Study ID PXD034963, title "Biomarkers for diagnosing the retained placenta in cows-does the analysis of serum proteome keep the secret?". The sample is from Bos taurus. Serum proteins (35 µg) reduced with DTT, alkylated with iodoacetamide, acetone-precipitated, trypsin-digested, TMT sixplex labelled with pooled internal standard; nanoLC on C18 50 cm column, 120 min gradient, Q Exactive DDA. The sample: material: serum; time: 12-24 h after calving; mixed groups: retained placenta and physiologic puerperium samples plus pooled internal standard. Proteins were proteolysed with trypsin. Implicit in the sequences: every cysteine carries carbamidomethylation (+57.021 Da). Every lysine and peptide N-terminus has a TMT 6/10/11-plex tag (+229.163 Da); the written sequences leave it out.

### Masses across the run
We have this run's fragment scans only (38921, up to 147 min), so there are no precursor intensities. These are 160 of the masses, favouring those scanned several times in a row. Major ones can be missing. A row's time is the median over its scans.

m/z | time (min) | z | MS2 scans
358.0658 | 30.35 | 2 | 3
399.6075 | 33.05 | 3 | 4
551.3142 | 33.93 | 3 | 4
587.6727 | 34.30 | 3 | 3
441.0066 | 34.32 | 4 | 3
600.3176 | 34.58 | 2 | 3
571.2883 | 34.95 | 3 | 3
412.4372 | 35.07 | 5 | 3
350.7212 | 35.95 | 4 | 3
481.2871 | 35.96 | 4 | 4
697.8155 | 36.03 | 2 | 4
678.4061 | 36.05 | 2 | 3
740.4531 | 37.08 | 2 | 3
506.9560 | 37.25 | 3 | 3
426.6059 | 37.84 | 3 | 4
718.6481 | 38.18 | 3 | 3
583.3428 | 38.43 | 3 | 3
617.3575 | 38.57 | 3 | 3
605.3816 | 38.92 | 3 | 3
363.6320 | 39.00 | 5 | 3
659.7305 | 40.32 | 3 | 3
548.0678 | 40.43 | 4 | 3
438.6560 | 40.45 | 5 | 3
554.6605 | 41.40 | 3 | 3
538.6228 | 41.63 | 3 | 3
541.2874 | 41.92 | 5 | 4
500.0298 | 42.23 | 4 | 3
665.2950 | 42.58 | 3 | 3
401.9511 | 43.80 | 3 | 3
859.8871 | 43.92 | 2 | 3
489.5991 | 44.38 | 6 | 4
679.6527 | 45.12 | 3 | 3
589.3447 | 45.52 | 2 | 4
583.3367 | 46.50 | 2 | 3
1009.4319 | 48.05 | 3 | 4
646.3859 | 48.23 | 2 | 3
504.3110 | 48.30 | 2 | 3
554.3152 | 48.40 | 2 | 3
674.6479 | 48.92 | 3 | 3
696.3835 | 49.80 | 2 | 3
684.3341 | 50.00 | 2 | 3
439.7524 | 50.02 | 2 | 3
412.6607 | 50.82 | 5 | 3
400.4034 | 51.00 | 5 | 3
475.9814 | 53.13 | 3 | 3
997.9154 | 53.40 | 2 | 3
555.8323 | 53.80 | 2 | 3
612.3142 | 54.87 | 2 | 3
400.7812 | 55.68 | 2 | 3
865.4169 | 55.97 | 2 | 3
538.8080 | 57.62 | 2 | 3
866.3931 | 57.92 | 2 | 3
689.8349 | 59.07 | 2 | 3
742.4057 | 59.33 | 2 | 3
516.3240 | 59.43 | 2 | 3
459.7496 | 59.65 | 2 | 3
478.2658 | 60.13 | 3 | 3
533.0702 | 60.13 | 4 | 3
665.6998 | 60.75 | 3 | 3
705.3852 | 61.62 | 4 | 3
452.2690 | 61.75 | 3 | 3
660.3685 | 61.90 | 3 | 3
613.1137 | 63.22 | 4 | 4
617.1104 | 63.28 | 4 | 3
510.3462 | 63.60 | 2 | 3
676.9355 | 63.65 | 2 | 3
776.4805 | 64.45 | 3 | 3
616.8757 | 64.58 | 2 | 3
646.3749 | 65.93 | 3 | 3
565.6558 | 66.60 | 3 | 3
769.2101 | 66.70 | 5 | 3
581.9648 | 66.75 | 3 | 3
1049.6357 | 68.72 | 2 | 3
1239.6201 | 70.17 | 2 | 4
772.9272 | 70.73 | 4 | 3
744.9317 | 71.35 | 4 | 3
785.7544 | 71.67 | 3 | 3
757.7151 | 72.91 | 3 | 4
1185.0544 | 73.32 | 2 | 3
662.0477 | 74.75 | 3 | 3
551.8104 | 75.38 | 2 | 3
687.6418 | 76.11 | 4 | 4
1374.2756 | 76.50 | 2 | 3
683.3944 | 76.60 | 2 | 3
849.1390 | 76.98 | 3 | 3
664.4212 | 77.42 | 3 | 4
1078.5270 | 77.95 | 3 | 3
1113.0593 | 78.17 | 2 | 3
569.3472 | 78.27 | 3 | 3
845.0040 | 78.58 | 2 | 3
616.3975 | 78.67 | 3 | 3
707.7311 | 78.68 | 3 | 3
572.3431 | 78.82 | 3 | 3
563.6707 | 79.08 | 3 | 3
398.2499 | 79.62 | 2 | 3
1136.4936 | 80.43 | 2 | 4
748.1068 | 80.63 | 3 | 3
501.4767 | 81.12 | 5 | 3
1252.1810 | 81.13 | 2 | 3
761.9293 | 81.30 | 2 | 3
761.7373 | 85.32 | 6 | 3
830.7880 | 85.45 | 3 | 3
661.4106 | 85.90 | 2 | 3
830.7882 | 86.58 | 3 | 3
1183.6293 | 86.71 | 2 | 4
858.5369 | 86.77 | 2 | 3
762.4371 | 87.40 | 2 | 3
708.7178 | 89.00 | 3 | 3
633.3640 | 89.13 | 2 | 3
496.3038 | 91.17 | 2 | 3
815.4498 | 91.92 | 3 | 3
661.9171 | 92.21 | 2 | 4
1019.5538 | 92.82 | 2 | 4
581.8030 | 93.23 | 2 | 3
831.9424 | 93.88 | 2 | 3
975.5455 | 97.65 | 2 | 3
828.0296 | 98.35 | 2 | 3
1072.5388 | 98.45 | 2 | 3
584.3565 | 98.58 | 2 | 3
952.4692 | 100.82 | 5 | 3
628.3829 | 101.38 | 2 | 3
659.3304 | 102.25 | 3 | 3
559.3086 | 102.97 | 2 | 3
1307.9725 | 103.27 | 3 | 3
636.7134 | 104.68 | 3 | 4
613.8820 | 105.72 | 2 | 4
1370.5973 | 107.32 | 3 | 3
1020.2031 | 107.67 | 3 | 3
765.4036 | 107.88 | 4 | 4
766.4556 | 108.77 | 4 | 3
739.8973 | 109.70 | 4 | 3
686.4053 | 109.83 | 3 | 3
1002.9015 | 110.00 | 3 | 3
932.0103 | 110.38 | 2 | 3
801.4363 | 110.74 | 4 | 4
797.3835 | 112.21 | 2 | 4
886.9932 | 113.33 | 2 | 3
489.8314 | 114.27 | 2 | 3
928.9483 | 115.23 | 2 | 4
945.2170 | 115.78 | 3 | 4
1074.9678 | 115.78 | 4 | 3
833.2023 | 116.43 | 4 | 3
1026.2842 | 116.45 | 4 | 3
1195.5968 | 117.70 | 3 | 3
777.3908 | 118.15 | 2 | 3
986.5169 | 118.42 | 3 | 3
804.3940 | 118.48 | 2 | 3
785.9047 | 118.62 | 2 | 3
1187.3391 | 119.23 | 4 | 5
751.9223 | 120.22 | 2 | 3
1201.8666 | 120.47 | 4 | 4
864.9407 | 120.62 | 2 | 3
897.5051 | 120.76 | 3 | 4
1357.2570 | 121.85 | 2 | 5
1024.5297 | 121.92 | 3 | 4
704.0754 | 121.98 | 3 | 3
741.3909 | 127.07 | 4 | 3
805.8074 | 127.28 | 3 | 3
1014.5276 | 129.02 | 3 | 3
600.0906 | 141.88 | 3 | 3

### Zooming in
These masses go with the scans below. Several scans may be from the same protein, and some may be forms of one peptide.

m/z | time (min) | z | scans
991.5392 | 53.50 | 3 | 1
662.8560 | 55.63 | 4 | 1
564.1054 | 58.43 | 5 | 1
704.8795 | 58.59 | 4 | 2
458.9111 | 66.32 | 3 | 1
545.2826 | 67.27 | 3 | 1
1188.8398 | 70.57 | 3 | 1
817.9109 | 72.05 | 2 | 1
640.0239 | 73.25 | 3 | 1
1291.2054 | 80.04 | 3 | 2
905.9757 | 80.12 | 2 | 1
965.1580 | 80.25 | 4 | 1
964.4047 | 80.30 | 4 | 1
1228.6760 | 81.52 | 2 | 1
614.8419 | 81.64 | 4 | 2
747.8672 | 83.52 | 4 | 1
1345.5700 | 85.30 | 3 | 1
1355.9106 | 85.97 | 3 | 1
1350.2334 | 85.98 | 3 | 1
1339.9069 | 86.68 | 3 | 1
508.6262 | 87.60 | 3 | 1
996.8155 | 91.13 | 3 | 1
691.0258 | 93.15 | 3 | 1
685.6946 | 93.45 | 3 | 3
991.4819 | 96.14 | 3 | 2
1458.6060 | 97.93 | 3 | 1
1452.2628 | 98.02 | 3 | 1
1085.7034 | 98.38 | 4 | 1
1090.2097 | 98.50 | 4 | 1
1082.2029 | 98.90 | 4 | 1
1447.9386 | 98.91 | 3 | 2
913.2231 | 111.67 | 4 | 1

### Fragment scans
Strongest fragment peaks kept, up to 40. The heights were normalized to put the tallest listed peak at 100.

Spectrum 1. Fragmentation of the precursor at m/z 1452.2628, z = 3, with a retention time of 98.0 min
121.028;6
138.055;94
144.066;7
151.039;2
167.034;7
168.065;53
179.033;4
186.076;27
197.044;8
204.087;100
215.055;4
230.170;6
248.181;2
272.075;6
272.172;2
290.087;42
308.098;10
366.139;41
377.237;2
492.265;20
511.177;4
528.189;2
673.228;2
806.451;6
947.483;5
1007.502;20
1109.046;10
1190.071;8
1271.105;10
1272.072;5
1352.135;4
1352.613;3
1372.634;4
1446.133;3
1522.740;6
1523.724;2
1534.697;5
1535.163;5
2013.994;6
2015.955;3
Peptide call: FDPVTGEVN[Glycan:HexNAc4Hex5NeuGc3]STYPR
Estimated confidence: 90%
Close rivals: -
Annotation:
272.172	y2
377.237	b1
492.265	b2
1522.740	b12-NH3
138.055	ox HexNAc fragment
144.066	ox HexNAc fragment
168.065	ox HexNAc-2H2O
186.076	ox HexNAc-H2O
204.087	ox HexNAc
290.087	ox NeuGc-H2O
308.098	ox NeuGc
366.139	ox HexHexNAc
528.189	ox Hex2HexNAc
1007.502	Y1++
1109.046	Y2++
1190.071	Y3++
1271.105	Y4++
1352.135	Y5++
2013.994	Y1
230.170	whole tag

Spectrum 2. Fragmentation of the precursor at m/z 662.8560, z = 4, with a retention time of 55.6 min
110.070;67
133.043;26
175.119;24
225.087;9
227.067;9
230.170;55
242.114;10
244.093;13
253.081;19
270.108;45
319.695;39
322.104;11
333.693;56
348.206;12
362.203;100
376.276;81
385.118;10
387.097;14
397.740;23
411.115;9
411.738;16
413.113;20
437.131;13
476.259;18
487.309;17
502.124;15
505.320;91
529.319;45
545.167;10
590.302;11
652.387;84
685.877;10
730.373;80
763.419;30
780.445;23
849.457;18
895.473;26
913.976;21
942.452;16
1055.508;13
Peptide call: ELGHGVEGGNVAKPDPEVTER
Estimated confidence: 99%
Close rivals: -
Annotation:
175.119	y1
730.373	y6
942.452	y8
685.877	y10++
849.457	y14++
913.976	y15++
529.319	b3
333.693	b4++
362.203	b5++
411.738	b6++
476.259	b7++
590.302	b10++
244.093	int EGG
110.070	Imm-H
230.170	whole tag

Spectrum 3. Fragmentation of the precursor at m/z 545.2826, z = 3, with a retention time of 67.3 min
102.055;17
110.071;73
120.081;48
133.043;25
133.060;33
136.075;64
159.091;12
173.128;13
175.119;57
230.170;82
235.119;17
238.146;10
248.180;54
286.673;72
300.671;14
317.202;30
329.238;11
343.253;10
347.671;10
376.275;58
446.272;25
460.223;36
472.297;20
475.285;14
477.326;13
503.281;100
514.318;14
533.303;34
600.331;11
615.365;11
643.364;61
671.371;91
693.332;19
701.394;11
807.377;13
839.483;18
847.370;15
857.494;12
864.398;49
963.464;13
Peptide call: SWPAVGNCSSAIR
Estimated confidence: 99%
Close rivals: -
Annotation:
175.119	y1
446.272	y4
533.303	y5
693.332	y6
807.377	y7
864.398	y8
963.464	y9
317.202	b1
503.281	b2
600.331	b3
671.371	b4
847.370	y8-NH3
475.285	a2
133.043	Imm-C(cam)
159.091	Imm-W
230.170	whole tag

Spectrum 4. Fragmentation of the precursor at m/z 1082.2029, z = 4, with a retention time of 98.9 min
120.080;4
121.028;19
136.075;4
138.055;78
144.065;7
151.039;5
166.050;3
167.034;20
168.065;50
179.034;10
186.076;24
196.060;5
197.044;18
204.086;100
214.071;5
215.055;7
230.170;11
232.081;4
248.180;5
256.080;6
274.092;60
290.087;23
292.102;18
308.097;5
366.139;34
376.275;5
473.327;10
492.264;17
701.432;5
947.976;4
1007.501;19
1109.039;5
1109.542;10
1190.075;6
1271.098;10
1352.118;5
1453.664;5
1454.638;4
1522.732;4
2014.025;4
Peptide call: unidentified

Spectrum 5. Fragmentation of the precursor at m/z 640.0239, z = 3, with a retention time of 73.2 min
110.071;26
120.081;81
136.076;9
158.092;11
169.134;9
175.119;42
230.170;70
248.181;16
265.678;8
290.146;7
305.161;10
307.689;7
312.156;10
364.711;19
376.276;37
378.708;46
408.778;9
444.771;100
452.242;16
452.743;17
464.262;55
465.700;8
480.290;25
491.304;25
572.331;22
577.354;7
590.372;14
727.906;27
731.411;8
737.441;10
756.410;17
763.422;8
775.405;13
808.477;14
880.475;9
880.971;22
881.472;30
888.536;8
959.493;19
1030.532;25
Peptide call: WKDAPSPVDAAFR
Estimated confidence: 99%
Close rivals: -
Annotation:
175.119	y1
464.262	y4
290.146	y5++
775.405	y7
959.493	y9
1030.532	y10
888.536	b3
444.771	b3++
480.290	b4++
572.331	b6++
727.906	b9++
763.422	b10++
158.092	y1-NH3
305.161	y2-NH3
312.156	int PVD
120.081	Imm-F
230.170	whole tag

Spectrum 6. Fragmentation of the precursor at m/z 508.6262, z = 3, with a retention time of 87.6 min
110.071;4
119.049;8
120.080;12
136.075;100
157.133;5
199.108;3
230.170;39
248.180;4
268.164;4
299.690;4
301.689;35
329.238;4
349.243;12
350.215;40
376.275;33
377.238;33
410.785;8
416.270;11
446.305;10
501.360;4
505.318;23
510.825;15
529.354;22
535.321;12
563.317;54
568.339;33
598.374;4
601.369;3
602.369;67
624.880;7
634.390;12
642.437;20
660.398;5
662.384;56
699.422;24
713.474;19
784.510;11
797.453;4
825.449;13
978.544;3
Peptide call: FWVYPPEK
Estimated confidence: 99%
Close rivals: -
Annotation:
376.275	y1
505.318	y2
602.369	y3
301.689	y3++
699.422	y4
350.215	y4++
377.238	b1
563.317	b2
662.384	b3
825.449	b4
349.243	a1
535.321	a2
634.390	a3
797.453	a4
120.080	Imm-F
136.075	Imm-Y
230.170	whole tag
Probable second peptide in the scan: VSILAAIDEASKK [z=4] - b2 416.270, b3 529.354, b4 642.437, b5 713.474, b6 784.510

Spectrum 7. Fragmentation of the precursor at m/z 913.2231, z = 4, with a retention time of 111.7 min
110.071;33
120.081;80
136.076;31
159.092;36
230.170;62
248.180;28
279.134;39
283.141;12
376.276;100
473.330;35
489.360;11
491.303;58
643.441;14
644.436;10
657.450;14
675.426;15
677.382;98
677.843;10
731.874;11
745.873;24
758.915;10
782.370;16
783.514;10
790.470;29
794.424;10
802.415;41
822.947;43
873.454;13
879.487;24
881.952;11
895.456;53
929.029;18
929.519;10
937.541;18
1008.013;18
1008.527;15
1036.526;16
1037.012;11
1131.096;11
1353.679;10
Peptide call: DGWHSWLIEHLWPQGPSTVDAAFLWDK
Estimated confidence: 90%
Close rivals: -
Annotation:
376.276	y1
491.303	y2
677.382	y3
790.470	y4
937.541	y5
1353.679	b9
745.873	b10++
802.415	b11++
895.456	b12++
1008.013	b14++
1036.526	b15++
873.454	y14-H2O++
283.141	int PQG
110.071	Imm-H
120.081	Imm-F
159.092	Imm-W
230.170	whole tag

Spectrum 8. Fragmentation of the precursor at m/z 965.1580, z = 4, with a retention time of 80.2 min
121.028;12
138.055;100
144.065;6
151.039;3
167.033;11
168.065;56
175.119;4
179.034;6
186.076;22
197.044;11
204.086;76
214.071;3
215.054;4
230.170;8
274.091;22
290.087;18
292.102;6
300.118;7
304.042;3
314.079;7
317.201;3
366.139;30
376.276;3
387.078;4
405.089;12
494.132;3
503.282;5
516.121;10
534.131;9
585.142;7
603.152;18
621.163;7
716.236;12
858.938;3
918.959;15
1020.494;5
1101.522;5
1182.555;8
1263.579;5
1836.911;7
Peptide call: SWPAVGNCSSAIR carrying about 2223 Da of N-glycan of unsettled composition, taking the precursor as the M+1 isotope peak
Estimated confidence: 90%
Close rivals: -
Annotation:
175.119	y1
317.201	b1
503.282	b2
1101.522	b8
138.055	ox HexNAc fragment
144.065	ox HexNAc fragment
168.065	ox HexNAc-2H2O
186.076	ox HexNAc-H2O
204.086	ox HexNAc
366.139	ox HexHexNAc
918.959	Y1++
1020.494	Y2++
1182.555	Y4++
1263.579	Y5++
1836.911	Y1
230.170	whole tag

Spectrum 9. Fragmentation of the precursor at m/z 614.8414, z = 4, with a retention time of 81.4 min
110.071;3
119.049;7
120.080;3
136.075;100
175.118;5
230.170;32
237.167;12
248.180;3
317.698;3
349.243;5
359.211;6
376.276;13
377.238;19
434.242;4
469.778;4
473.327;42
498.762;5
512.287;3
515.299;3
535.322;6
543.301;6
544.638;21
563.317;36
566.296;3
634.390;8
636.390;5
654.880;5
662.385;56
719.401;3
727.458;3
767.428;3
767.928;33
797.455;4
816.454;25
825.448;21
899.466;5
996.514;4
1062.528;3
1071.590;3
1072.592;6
Relative to scan 6, the neutral mass is about 932.48 Da heavier. Shared peaks include scan 6's b1, b2, b3, b4 and y1. Shifted by that mass, divided by the ion's charge: that scan's y3++ to 767.928 (y9++ here), y4++ to 816.454 (y10++ here).
Peptide call: FWVYPPEKGEEYPK
Estimated confidence: 99%
Close rivals: -
Annotation:
376.276	y1
473.327	y2
237.167	y2++
636.390	y3
654.880	y7++
719.401	y8++
767.928	y9++
512.287	y9+++
816.454	y10++
544.638	y10+++
377.238	b1
563.317	b2
662.385	b3
825.448	b4
349.243	a1
535.322	a2
634.390	a3
797.455	a4
899.466	int PEKGEE
120.080	Imm-F
136.075	Imm-Y
230.170	whole tag

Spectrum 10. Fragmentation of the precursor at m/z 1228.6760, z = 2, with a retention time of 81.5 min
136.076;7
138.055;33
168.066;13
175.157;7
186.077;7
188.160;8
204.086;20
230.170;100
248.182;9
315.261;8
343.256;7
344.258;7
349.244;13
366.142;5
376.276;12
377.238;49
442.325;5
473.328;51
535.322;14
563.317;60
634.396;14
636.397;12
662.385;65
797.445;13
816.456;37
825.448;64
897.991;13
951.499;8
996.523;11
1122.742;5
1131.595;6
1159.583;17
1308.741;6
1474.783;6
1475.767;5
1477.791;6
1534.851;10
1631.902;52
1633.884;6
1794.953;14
Same neutral mass as scan 9, at another charge and at about the same time. The peaks in common include that scan's b1, b2, b3, b4, y1, y2, y3 and y10++.
Peptide call: FWVYPPEKGEEYPK
Estimated confidence: 99%
Close rivals: -
Annotation:
376.276	y1
473.328	y2
636.397	y3
951.499	y6
1534.851	y9
1631.902	y10
816.456	y10++
1794.953	y11
897.991	y11++
377.238	b1
563.317	b2
662.385	b3
825.448	b4
349.244	a1
535.322	a2
634.396	a3
136.076	Imm-Y
230.170	whole tag

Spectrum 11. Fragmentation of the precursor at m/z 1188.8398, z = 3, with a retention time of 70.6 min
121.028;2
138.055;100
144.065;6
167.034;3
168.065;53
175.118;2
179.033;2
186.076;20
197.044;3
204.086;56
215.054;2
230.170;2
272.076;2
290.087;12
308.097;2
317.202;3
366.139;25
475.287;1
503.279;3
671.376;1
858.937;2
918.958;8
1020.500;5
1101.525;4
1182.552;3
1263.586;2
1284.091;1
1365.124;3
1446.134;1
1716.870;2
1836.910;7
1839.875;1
Peptide call: SWPAVGN[Glycan:HexNAc4Hex5NeuGc1]CSSAIR picked at isotope +1
Estimated confidence: 90%
Close rivals: -
Annotation:
175.118	y1
317.202	b1
503.279	b2
671.376	b4
1101.525	b8
475.287	a2
138.055	ox HexNAc fragment
144.065	ox HexNAc fragment
168.065	ox HexNAc-2H2O
186.076	ox HexNAc-H2O
204.086	ox HexNAc
290.087	ox NeuGc-H2O
308.097	ox NeuGc
366.139	ox HexHexNAc
918.958	Y1++
1020.500	Y2++
1182.552	Y4++
1263.586	Y5++
1836.910	Y1
230.170	whole tag

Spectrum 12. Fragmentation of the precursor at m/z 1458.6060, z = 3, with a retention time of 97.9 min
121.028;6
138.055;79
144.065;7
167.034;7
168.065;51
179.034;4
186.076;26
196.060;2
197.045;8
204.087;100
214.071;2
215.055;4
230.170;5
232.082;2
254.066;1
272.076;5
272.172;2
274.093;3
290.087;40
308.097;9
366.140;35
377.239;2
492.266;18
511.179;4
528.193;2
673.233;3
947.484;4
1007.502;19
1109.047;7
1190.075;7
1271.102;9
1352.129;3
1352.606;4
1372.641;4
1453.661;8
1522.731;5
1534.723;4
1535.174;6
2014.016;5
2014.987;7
Peptide call: FDPVTGEVN[Glycan:HexNAc4Hex7NeuGc2]STYPR picked at isotope +2
Estimated confidence: 90%
Close rivals: -
Annotation:
272.172	y2
377.239	b1
492.266	b2
1522.731	b12-NH3
138.055	ox HexNAc fragment
144.065	ox HexNAc fragment
168.065	ox HexNAc-2H2O
186.076	ox HexNAc-H2O
204.087	ox HexNAc
290.087	ox NeuGc-H2O
308.097	ox NeuGc
366.140	ox HexHexNAc
528.193	ox Hex2HexNAc
1007.502	Y1++
1109.047	Y2++
1190.075	Y3++
1271.102	Y4++
1352.129	Y5++
2014.016	Y1
230.170	whole tag

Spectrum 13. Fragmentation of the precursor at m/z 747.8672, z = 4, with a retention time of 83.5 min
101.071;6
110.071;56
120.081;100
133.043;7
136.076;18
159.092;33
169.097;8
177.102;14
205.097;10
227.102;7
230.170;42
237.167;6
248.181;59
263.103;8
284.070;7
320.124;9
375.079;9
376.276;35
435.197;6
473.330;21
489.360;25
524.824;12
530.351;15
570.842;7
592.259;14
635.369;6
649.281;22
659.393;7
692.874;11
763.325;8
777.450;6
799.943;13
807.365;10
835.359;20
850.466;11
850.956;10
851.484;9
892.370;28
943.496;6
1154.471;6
Peptide call: CSDGWGFDATTLDEHGNM[Oxidation]LFLK
Estimated confidence: 90%
Close rivals: -
Annotation:
376.276	y1
489.360	y2
592.259	b3
649.281	b4
835.359	b5
1154.471	b8
807.365	a5
177.102	int GF-CO
205.097	int GF
263.103	int FD
320.124	int GFD
110.071	Imm-H
120.081	Imm-F
133.043	Imm-C(cam)
159.092	Imm-W
230.170	whole tag

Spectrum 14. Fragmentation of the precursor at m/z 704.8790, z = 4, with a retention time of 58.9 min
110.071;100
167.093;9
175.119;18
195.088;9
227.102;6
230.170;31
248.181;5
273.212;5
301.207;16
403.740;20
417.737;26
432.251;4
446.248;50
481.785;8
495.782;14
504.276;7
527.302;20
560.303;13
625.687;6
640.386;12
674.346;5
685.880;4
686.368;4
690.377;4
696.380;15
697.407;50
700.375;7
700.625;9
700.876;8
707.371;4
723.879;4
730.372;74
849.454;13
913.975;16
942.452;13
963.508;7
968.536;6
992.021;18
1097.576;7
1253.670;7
Compared with scan 2, this peptide measures about 168.09 Da heavier. Recurring here: scan 2's y1, y6, y8, y10++, y14++ and y15++. Moved by the same mass, divided by the ion's charge: scan 2's b3 to 697.407 (b5 here), b4++ to 417.737 (b6++ here), b5++ to 446.248 (b7++ here), b6++ to 495.782 (b8++ here), b7++ to 560.303 (b9++ here).
Peptide call: APELGHGVEGGNVAKPDPEVTER
Estimated confidence: 99%
Close rivals: -
Annotation:
175.119	y1
504.276	y4
730.372	y6
942.452	y8
685.880	y10++
849.454	y14++
913.975	y15++
963.508	y16++
992.021	y17++
707.371	y18+++
301.207	b1
527.302	b3
640.386	b4
697.407	b5
417.737	b6++
446.248	b7++
495.782	b8++
560.303	b9++
674.346	b12++
723.879	b13++
625.687	b15+++
696.380	b17+++
273.212	a1
700.375	prec-H2O++++
700.625	prec-NH3++++
167.093	int GH-CO
195.088	int GH
227.102	int PE
110.071	Imm-H
230.170	whole tag
700.876	prec-NH3++++ isotope

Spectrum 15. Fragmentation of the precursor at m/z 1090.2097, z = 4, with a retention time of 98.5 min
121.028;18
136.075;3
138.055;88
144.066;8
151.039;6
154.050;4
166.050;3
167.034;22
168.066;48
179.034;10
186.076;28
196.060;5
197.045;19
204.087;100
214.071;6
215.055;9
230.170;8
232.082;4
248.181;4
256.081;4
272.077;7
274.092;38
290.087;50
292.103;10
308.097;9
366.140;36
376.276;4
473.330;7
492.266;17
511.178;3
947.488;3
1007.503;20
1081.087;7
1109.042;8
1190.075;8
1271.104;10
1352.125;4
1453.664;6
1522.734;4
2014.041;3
Peptide call: unassigned

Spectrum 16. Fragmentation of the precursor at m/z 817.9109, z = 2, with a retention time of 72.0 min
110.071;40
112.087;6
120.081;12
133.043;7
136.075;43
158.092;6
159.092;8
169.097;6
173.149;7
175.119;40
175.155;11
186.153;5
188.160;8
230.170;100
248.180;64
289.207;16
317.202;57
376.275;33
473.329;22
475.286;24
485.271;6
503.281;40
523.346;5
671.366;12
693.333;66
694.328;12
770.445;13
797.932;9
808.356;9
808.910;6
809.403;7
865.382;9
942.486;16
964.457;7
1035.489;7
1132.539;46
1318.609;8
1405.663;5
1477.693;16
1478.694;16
Compared with scan 3, this peptide measures about 0.98 Da heavier. The peaks in common include that scan's b1, b2, b4, y1 and y6. Shifted by that mass: scan 3's y7 to 808.356, y8 to 865.382, y9 to 964.457.
Peptide call: SWPAVGN[Deamidated]CSSAIR
Estimated confidence: 99%
Close rivals: -
Annotation:
175.119	y1
693.333	y6
808.356	y7
865.382	y8
964.457	y9
1035.489	y10
1132.539	y11
1318.609	y12
317.202	b1
503.281	b2
671.366	b4
770.445	b5
942.486	b7
158.092	y1-NH3
485.271	b2-H2O
289.207	a1
475.286	a2
808.910	prec-H2O++
809.403	prec-NH3++
169.097	int PA
112.087	Imm-R-NH3
133.043	Imm-C(cam)
159.092	Imm-W
230.170	whole tag

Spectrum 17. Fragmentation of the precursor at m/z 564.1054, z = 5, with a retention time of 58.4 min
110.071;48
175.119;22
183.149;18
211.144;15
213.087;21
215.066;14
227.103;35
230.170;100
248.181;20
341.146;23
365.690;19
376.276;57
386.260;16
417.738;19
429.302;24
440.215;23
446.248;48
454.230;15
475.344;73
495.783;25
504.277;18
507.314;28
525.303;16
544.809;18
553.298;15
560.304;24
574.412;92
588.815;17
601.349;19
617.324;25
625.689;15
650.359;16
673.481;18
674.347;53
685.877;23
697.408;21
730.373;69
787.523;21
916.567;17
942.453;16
Same neutral mass as scan 14, at another charge and at about the same time. The peaks in common include that scan's b9++, b12++, b15+++, y1, y4, y6, y8 and y10++.
Peptide call: APELGHGVEGGNVAKPDPEVTER
Estimated confidence: 99%
Close rivals: -
Annotation:
175.119	y1
504.277	y4
730.373	y6
365.690	y6++
942.453	y8
650.359	y9++
685.877	y10++
697.408	b5
417.738	b6++
446.248	b7++
495.783	b8++
560.304	b9++
588.815	b10++
617.324	b11++
674.347	b12++
625.689	b15+++
213.087	int PD
227.103	int PE
429.302	int AK
110.071	Imm-H
230.170	whole tag

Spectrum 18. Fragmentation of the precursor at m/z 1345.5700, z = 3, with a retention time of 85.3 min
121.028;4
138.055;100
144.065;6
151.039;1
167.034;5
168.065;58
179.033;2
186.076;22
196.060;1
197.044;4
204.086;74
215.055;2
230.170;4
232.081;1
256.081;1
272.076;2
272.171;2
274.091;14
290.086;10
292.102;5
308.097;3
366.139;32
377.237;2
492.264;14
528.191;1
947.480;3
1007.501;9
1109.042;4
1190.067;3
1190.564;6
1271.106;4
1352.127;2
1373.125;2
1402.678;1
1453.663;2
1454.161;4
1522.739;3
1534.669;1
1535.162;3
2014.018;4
Peptide call: FDPVTGEVNSTYPR with an N-glycan of about 2223 Da, composition not settled, taking the precursor as the M+1 isotope peak
Estimated confidence: 90%
Close rivals: -
Annotation:
272.171	y2
377.237	b1
492.264	b2
1522.739	b12-NH3
138.055	ox HexNAc fragment
144.065	ox HexNAc fragment
168.065	ox HexNAc-2H2O
186.076	ox HexNAc-H2O
204.086	ox HexNAc
366.139	ox HexHexNAc
528.191	ox Hex2HexNAc
1007.501	Y1++
1109.042	Y2++
1190.067	Y3++
1271.106	Y4++
1352.127	Y5++
2014.018	Y1
230.170	whole tag
1190.564	Y3++ isotope

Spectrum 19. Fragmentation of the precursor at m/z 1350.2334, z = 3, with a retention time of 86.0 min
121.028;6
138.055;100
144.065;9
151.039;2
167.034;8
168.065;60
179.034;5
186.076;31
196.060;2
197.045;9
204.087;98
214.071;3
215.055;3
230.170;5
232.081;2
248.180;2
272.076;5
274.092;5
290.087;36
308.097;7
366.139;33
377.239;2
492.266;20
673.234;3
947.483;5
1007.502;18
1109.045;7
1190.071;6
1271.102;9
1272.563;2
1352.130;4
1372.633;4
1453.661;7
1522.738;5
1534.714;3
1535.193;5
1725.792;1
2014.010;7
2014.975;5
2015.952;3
Peptide call: unassigned

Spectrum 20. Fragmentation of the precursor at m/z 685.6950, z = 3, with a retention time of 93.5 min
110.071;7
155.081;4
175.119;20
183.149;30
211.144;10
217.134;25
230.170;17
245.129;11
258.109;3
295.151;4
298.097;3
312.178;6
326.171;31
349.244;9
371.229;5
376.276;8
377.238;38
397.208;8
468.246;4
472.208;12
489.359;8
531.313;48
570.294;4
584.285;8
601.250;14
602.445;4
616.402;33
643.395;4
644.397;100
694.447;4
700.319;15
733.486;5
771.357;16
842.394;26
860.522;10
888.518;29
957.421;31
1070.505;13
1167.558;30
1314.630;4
Peptide call: FPGIPFPLDAAVECHR
Estimated confidence: 99%
Close rivals: -
Annotation:
175.119	y1
312.178	y2
472.208	y3
601.250	y4
700.319	y5
771.357	y6
842.394	y7
957.421	y8
1070.505	y9
1167.558	y10
584.285	y10++
1314.630	y11
377.238	b1
531.313	b3
644.397	b4
888.518	b6
295.151	y2-NH3
349.244	a1
616.402	a4
860.522	a6
155.081	int PG
183.149	int IP-CO
211.144	int IP
217.134	int PF-CO
245.129	int PF
258.109	int DAA
298.097	int CH
326.171	int PLD
397.208	int PLDA
468.246	int PLDAA
570.294	int PFPLD
110.071	Imm-H
230.170	whole tag

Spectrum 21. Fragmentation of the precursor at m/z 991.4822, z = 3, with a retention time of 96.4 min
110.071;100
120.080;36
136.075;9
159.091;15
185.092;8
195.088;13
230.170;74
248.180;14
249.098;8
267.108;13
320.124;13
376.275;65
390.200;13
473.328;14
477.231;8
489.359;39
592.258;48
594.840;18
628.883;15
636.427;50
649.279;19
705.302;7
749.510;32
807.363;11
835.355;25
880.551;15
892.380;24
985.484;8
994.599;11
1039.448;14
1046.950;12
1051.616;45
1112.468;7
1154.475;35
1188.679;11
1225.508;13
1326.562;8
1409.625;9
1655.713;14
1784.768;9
Compared with scan 13, the neutral mass is about 16.01 Da lighter. The peaks in common include that scan's b3, b4, b5, b8, y1 and y2.
Peptide call: CSDGWGFDATTLDEHGNMLFLK
Estimated confidence: 99%
Close rivals: -
Annotation:
376.275	y1
489.359	y2
636.427	y3
749.510	y4
880.551	y5
994.599	y6
1051.616	y7
1188.679	y8
594.840	y8++
390.200	b1
477.231	b2
592.258	b3
649.279	b4
835.355	b5
892.380	b6
1039.448	b7
1154.475	b8
1225.508	b9
1326.562	b10
1655.713	b13
1784.768	b14
1046.950	b17++
1112.468	b18++
807.363	a5
985.484	prec-H2O+++
195.088	int HG
249.098	int EH-H2O
267.108	int EH
320.124	int GFD
110.071	Imm-H
120.080	Imm-F
159.091	Imm-W
230.170	whole tag

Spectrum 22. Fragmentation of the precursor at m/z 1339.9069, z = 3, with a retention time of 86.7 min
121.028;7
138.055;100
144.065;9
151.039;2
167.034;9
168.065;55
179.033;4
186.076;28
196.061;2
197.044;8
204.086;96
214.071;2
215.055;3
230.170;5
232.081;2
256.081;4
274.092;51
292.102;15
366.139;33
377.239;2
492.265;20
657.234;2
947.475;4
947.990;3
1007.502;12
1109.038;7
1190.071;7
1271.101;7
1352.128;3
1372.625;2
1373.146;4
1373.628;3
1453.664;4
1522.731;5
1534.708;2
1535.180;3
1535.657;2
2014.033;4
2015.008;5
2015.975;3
Peptide call: unidentified

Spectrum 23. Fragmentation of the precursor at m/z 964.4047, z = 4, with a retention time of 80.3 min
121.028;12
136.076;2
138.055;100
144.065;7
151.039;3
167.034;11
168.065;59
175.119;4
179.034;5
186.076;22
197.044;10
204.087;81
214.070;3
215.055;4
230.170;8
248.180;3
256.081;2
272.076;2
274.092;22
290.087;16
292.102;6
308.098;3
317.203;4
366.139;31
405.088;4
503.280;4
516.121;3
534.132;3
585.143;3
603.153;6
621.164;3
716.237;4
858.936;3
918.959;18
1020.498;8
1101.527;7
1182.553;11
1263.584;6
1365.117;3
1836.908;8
Peptide call: SWPAVGN[Glycan:HexNAc4Hex5NeuAc1NeuGc1]CSSAIR
Estimated confidence: 90%
Close rivals: -
Annotation:
175.119	y1
317.203	b1
503.280	b2
1101.527	b8
138.055	ox HexNAc fragment
144.065	ox HexNAc fragment
168.065	ox HexNAc-2H2O
186.076	ox HexNAc-H2O
204.087	ox HexNAc
274.092	ox NeuAc-H2O
290.087	ox NeuGc-H2O
292.102	ox NeuAc
308.098	ox NeuGc
366.139	ox HexHexNAc
918.959	Y1++
1020.498	Y2++
1182.553	Y4++
1263.584	Y5++
1836.908	Y1
230.170	whole tag

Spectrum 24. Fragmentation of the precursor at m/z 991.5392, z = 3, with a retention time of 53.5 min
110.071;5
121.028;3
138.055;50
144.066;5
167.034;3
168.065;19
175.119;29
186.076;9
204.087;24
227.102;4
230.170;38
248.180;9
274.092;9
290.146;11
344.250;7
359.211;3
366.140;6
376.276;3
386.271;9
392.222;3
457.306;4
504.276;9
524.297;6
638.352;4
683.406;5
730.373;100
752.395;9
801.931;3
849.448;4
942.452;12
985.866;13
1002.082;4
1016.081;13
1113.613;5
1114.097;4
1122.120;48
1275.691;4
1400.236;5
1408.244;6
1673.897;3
Compared with scan 17, this peptide measures about 156.11 Da heavier. Recurring here: that scan's y1, y4, y6 and y8. Shifted by that mass, divided by the ion's charge: scan 17's b7++ to 524.297 (b8++ here), b9++ to 638.352 (b10++ here), b12++ to 752.395 (b13++ here).
Peptide call: RAPELGHGVEGGNVAKPDPEVTER
Estimated confidence: 99%
Close rivals: -
Annotation:
175.119	y1
504.276	y4
730.373	y6
942.452	y8
849.448	y14++
386.271	b1
457.306	b2
683.406	b4
524.297	b8++
1275.691	b10
638.352	b10++
752.395	b13++
801.931	b14++
1673.897	b15
1016.081	b16++
1122.120	b18++
1113.613	b18-NH3++
985.866	prec-NH3+++
227.102	int PE
110.071	Imm-H
230.170	whole tag

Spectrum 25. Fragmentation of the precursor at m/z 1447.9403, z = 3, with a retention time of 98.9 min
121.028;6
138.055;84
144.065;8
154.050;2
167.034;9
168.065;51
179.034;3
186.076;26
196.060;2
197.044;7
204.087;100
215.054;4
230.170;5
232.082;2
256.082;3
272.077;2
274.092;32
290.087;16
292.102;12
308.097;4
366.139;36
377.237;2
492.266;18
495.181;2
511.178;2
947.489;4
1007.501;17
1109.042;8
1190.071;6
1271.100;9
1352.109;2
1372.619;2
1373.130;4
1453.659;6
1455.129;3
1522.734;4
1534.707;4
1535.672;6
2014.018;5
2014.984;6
Peptide call: unassigned

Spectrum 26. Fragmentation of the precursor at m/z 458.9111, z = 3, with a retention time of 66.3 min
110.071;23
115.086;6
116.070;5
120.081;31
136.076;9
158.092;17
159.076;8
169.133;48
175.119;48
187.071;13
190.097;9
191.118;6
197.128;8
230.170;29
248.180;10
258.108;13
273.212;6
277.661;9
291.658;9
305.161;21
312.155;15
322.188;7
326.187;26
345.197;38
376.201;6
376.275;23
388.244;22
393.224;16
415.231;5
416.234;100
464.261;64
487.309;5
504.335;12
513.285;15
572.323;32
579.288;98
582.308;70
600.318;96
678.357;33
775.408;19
Relative to scan 5, the neutral mass is about 543.34 Da lighter. Recurring here: scan 5's y1, y4 and y7. Shifted by that mass: scan 5's b3 to 345.197 (b1 here).
Peptide call: DAPSPVDAAFR
Estimated confidence: 99%
Close rivals: -
Annotation:
175.119	y1
322.188	y2
393.224	y3
464.261	y4
579.288	y5
678.357	y6
775.408	y7
345.197	b1
416.234	b2
513.285	b3
600.318	b4
158.092	y1-NH3
305.161	y2-NH3
376.201	y3-NH3
582.308	b4-H2O
572.323	a4
159.076	int DA-CO
169.133	int PV-CO
187.071	int DA
197.128	int PV
258.108	int DAA
312.155	int PVD
120.081	Imm-F
230.170	whole tag

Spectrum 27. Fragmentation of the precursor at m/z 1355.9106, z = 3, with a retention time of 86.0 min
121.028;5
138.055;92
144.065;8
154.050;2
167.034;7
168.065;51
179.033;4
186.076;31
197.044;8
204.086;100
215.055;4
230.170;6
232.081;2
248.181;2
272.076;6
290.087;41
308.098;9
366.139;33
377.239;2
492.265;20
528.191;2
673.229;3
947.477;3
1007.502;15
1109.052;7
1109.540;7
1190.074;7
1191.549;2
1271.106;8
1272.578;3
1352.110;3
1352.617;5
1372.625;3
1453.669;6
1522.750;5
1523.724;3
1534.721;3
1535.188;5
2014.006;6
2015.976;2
Peptide call: no reliable match

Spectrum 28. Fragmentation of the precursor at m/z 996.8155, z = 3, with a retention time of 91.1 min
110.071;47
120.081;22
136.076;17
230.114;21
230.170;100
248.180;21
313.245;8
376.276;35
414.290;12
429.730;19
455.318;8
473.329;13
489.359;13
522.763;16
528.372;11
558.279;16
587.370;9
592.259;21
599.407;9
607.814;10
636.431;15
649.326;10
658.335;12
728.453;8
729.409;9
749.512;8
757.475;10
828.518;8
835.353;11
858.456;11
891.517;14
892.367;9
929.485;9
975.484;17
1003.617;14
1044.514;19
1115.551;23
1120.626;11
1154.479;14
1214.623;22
The same neutral mass as scan 13, at another charge, but 8 min later. Recurring here: scan 13's b3, b5, b8, y1 and y2.
Peptide call: CSDGWGFDATTLDEHGNM[Oxidation]LFLK
Estimated confidence: 90%
Close rivals: -
Annotation:
376.276	y1
489.359	y2
636.431	y3
749.512	y4
975.484	y15++
592.259	b3
835.353	b5
1154.479	b8
1003.617	y7-CH4SO
110.071	Imm-H
120.081	Imm-F
230.170	whole tag

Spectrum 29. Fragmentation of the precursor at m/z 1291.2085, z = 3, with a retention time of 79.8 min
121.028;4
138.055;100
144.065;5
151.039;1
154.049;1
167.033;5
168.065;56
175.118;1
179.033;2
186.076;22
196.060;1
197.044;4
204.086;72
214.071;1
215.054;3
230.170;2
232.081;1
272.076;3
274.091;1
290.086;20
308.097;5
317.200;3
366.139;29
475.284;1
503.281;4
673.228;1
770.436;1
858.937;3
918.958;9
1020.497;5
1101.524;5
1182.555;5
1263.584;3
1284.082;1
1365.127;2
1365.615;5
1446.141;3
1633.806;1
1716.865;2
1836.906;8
Peptide call: SWPAVGN[Glycan:HexNAc4Hex5NeuGc2]CSSAIR picked at isotope +1
Estimated confidence: 90%
Close rivals: -
Annotation:
175.118	y1
317.200	b1
503.281	b2
770.436	b5
1101.524	b8
475.284	a2
138.055	ox HexNAc fragment
144.065	ox HexNAc fragment
168.065	ox HexNAc-2H2O
186.076	ox HexNAc-H2O
204.086	ox HexNAc
290.086	ox NeuGc-H2O
308.097	ox NeuGc
366.139	ox HexHexNAc
918.958	Y1++
1020.497	Y2++
1182.555	Y4++
1263.584	Y5++
1633.806	Y0
1836.906	Y1
230.170	whole tag

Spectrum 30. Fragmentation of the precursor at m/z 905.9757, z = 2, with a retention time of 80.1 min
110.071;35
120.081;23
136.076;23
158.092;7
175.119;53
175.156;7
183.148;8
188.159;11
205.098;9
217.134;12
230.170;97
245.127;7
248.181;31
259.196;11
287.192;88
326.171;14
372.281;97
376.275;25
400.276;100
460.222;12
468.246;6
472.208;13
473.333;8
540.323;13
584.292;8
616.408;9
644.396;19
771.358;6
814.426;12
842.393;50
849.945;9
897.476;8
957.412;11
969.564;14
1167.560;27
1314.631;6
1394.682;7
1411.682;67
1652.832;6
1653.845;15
Relative to scan 20, this peptide measures about 244.13 Da lighter. The peaks in common include that scan's y1, y3, y6, y7, y8, y10 and y11. Shifted by that mass: scan 20's b3 to 287.192 (b1 here), b4 to 400.276 (b2 here), b6 to 644.396 (b4 here).
Peptide call: GIPFPLDAAVECHR
Estimated confidence: 99%
Close rivals: -
Annotation:
175.119	y1
472.208	y3
771.358	y6
842.393	y7
957.412	y8
1167.560	y10
1314.631	y11
1411.682	y12
287.192	b1
400.276	b2
644.396	b4
969.564	b7
158.092	y1-NH3
259.196	a1
372.281	a2
217.134	int PF-CO
245.127	int PF
326.171	int PLD
468.246	int PLDAA
110.071	Imm-H
120.081	Imm-F
230.170	whole tag

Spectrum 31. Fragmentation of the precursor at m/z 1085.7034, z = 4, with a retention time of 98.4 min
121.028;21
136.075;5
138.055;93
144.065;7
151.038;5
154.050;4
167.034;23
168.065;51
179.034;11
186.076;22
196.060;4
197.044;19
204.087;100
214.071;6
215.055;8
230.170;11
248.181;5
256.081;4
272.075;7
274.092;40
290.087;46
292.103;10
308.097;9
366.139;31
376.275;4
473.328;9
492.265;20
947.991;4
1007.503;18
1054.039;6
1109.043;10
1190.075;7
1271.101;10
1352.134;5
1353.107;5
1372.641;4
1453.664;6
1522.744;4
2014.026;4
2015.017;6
Peptide call: no reliable match

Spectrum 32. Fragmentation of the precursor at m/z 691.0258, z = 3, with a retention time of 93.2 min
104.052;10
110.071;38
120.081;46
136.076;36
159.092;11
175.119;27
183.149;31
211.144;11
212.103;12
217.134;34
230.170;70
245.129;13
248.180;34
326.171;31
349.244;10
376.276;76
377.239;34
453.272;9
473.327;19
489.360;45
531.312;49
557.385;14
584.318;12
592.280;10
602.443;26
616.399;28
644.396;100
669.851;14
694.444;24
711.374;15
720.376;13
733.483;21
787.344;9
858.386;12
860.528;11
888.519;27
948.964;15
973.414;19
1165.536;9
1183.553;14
Against scan 20, this peptide measures about 15.99 Da heavier. Recurring here: scan 20's b1, b3, b4, b6 and y1. Moved by the same mass, divided by the ion's charge: that scan's y6 to 787.344, y7 to 858.386, y8 to 973.414, y10 to 1183.553, y10++ to 592.280.
Peptide call: FPGIPFPLDAAVECH[Oxidation]R
Estimated confidence: 70%
Close rivals: something else (prob. 30%)
Annotation:
175.119	y1
787.344	y6
858.386	y7
973.414	y8
1183.553	y10
592.280	y10++
377.239	b1
531.312	b3
644.396	b4
888.519	b6
1165.536	y10-H2O
349.244	a1
616.399	a4
860.528	a6
183.149	int IP-CO
211.144	int IP
217.134	int PF-CO
245.129	int PF
326.171	int PLD
110.071	Imm-H
120.081	Imm-F
230.170	whole tag

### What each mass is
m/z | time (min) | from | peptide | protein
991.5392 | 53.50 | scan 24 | RAPELGHGVEGGNVAKPDPEVTER | HPX
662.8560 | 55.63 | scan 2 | ELGHGVEGGNVAKPDPEVTER | HPX
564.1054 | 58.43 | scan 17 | APELGHGVEGGNVAKPDPEVTER | HPX
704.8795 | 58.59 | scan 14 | APELGHGVEGGNVAKPDPEVTER | HPX
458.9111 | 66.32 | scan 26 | DAPSPVDAAFR | HPX
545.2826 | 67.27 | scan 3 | SWPAVGNCSSAIR | HPX
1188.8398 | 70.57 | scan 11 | SWPAVGN[Glycan:HexNAc4Hex5NeuGc1]CSSAIR picked at isotope +1 | HPX
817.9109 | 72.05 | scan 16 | SWPAVGN[Deamidated]CSSAIR | HPX
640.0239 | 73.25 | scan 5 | WKDAPSPVDAAFR | HPX
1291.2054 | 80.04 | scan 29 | SWPAVGN[Glycan:HexNAc4Hex5NeuGc2]CSSAIR picked at isotope +1 | HPX
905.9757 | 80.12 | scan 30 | GIPFPLDAAVECHR | HPX
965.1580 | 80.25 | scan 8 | SWPAVGNCSSAIR with an N-glycan of about 2223 Da, composition not settled, taking the precursor as the M+1 isotope peak | HPX
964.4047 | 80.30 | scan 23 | SWPAVGN[Glycan:HexNAc4Hex5NeuAc1NeuGc1]CSSAIR | HPX
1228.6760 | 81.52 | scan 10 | FWVYPPEKGEEYPK | HPX
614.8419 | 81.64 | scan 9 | FWVYPPEKGEEYPK | HPX
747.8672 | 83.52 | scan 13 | CSDGWGFDATTLDEHGNM[Oxidation]LFLK | HPX
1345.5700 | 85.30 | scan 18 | FDPVTGEVNSTYPR plus an N-glycan near 2223 Da; its composition is open, taking the precursor as the M+1 isotope peak | HPX
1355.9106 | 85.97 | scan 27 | unassigned | -
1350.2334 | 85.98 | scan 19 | unassigned | -
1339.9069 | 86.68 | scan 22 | unassigned | -
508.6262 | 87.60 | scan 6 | FWVYPPEK | HPX
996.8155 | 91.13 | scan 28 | CSDGWGFDATTLDEHGNM[Oxidation]LFLK | HPX
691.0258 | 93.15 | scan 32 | FPGIPFPLDAAVECH[Oxidation]R (uncertain) | HPX, if the peptide is right
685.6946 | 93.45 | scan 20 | FPGIPFPLDAAVECHR | HPX
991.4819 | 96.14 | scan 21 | CSDGWGFDATTLDEHGNMLFLK | HPX
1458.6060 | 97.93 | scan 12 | FDPVTGEVN[Glycan:HexNAc4Hex7NeuGc2]STYPR picked at isotope +2 | HPX
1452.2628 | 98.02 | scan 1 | FDPVTGEVN[Glycan:HexNAc4Hex5NeuGc3]STYPR | HPX
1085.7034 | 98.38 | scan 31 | unassigned | -
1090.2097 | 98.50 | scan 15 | unassigned | -
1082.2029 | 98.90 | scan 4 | unassigned | -
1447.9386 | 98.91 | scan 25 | unassigned | -
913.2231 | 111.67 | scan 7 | DGWHSWLIEHLWPQGPSTVDAAFLWDK | a variant or close relative of HPX

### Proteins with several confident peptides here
- Scans 1, 2, 3, 5, 6, 7, 8, 9, 10, 11, 12, 13, 14, 16, 17, 18, 20, 21, 23, 24, 26, 28, 29 and 30: 13 peptides of Hemopexin (HPX, Q3SZV7) or of its close relatives. Scan 32 may belong here too.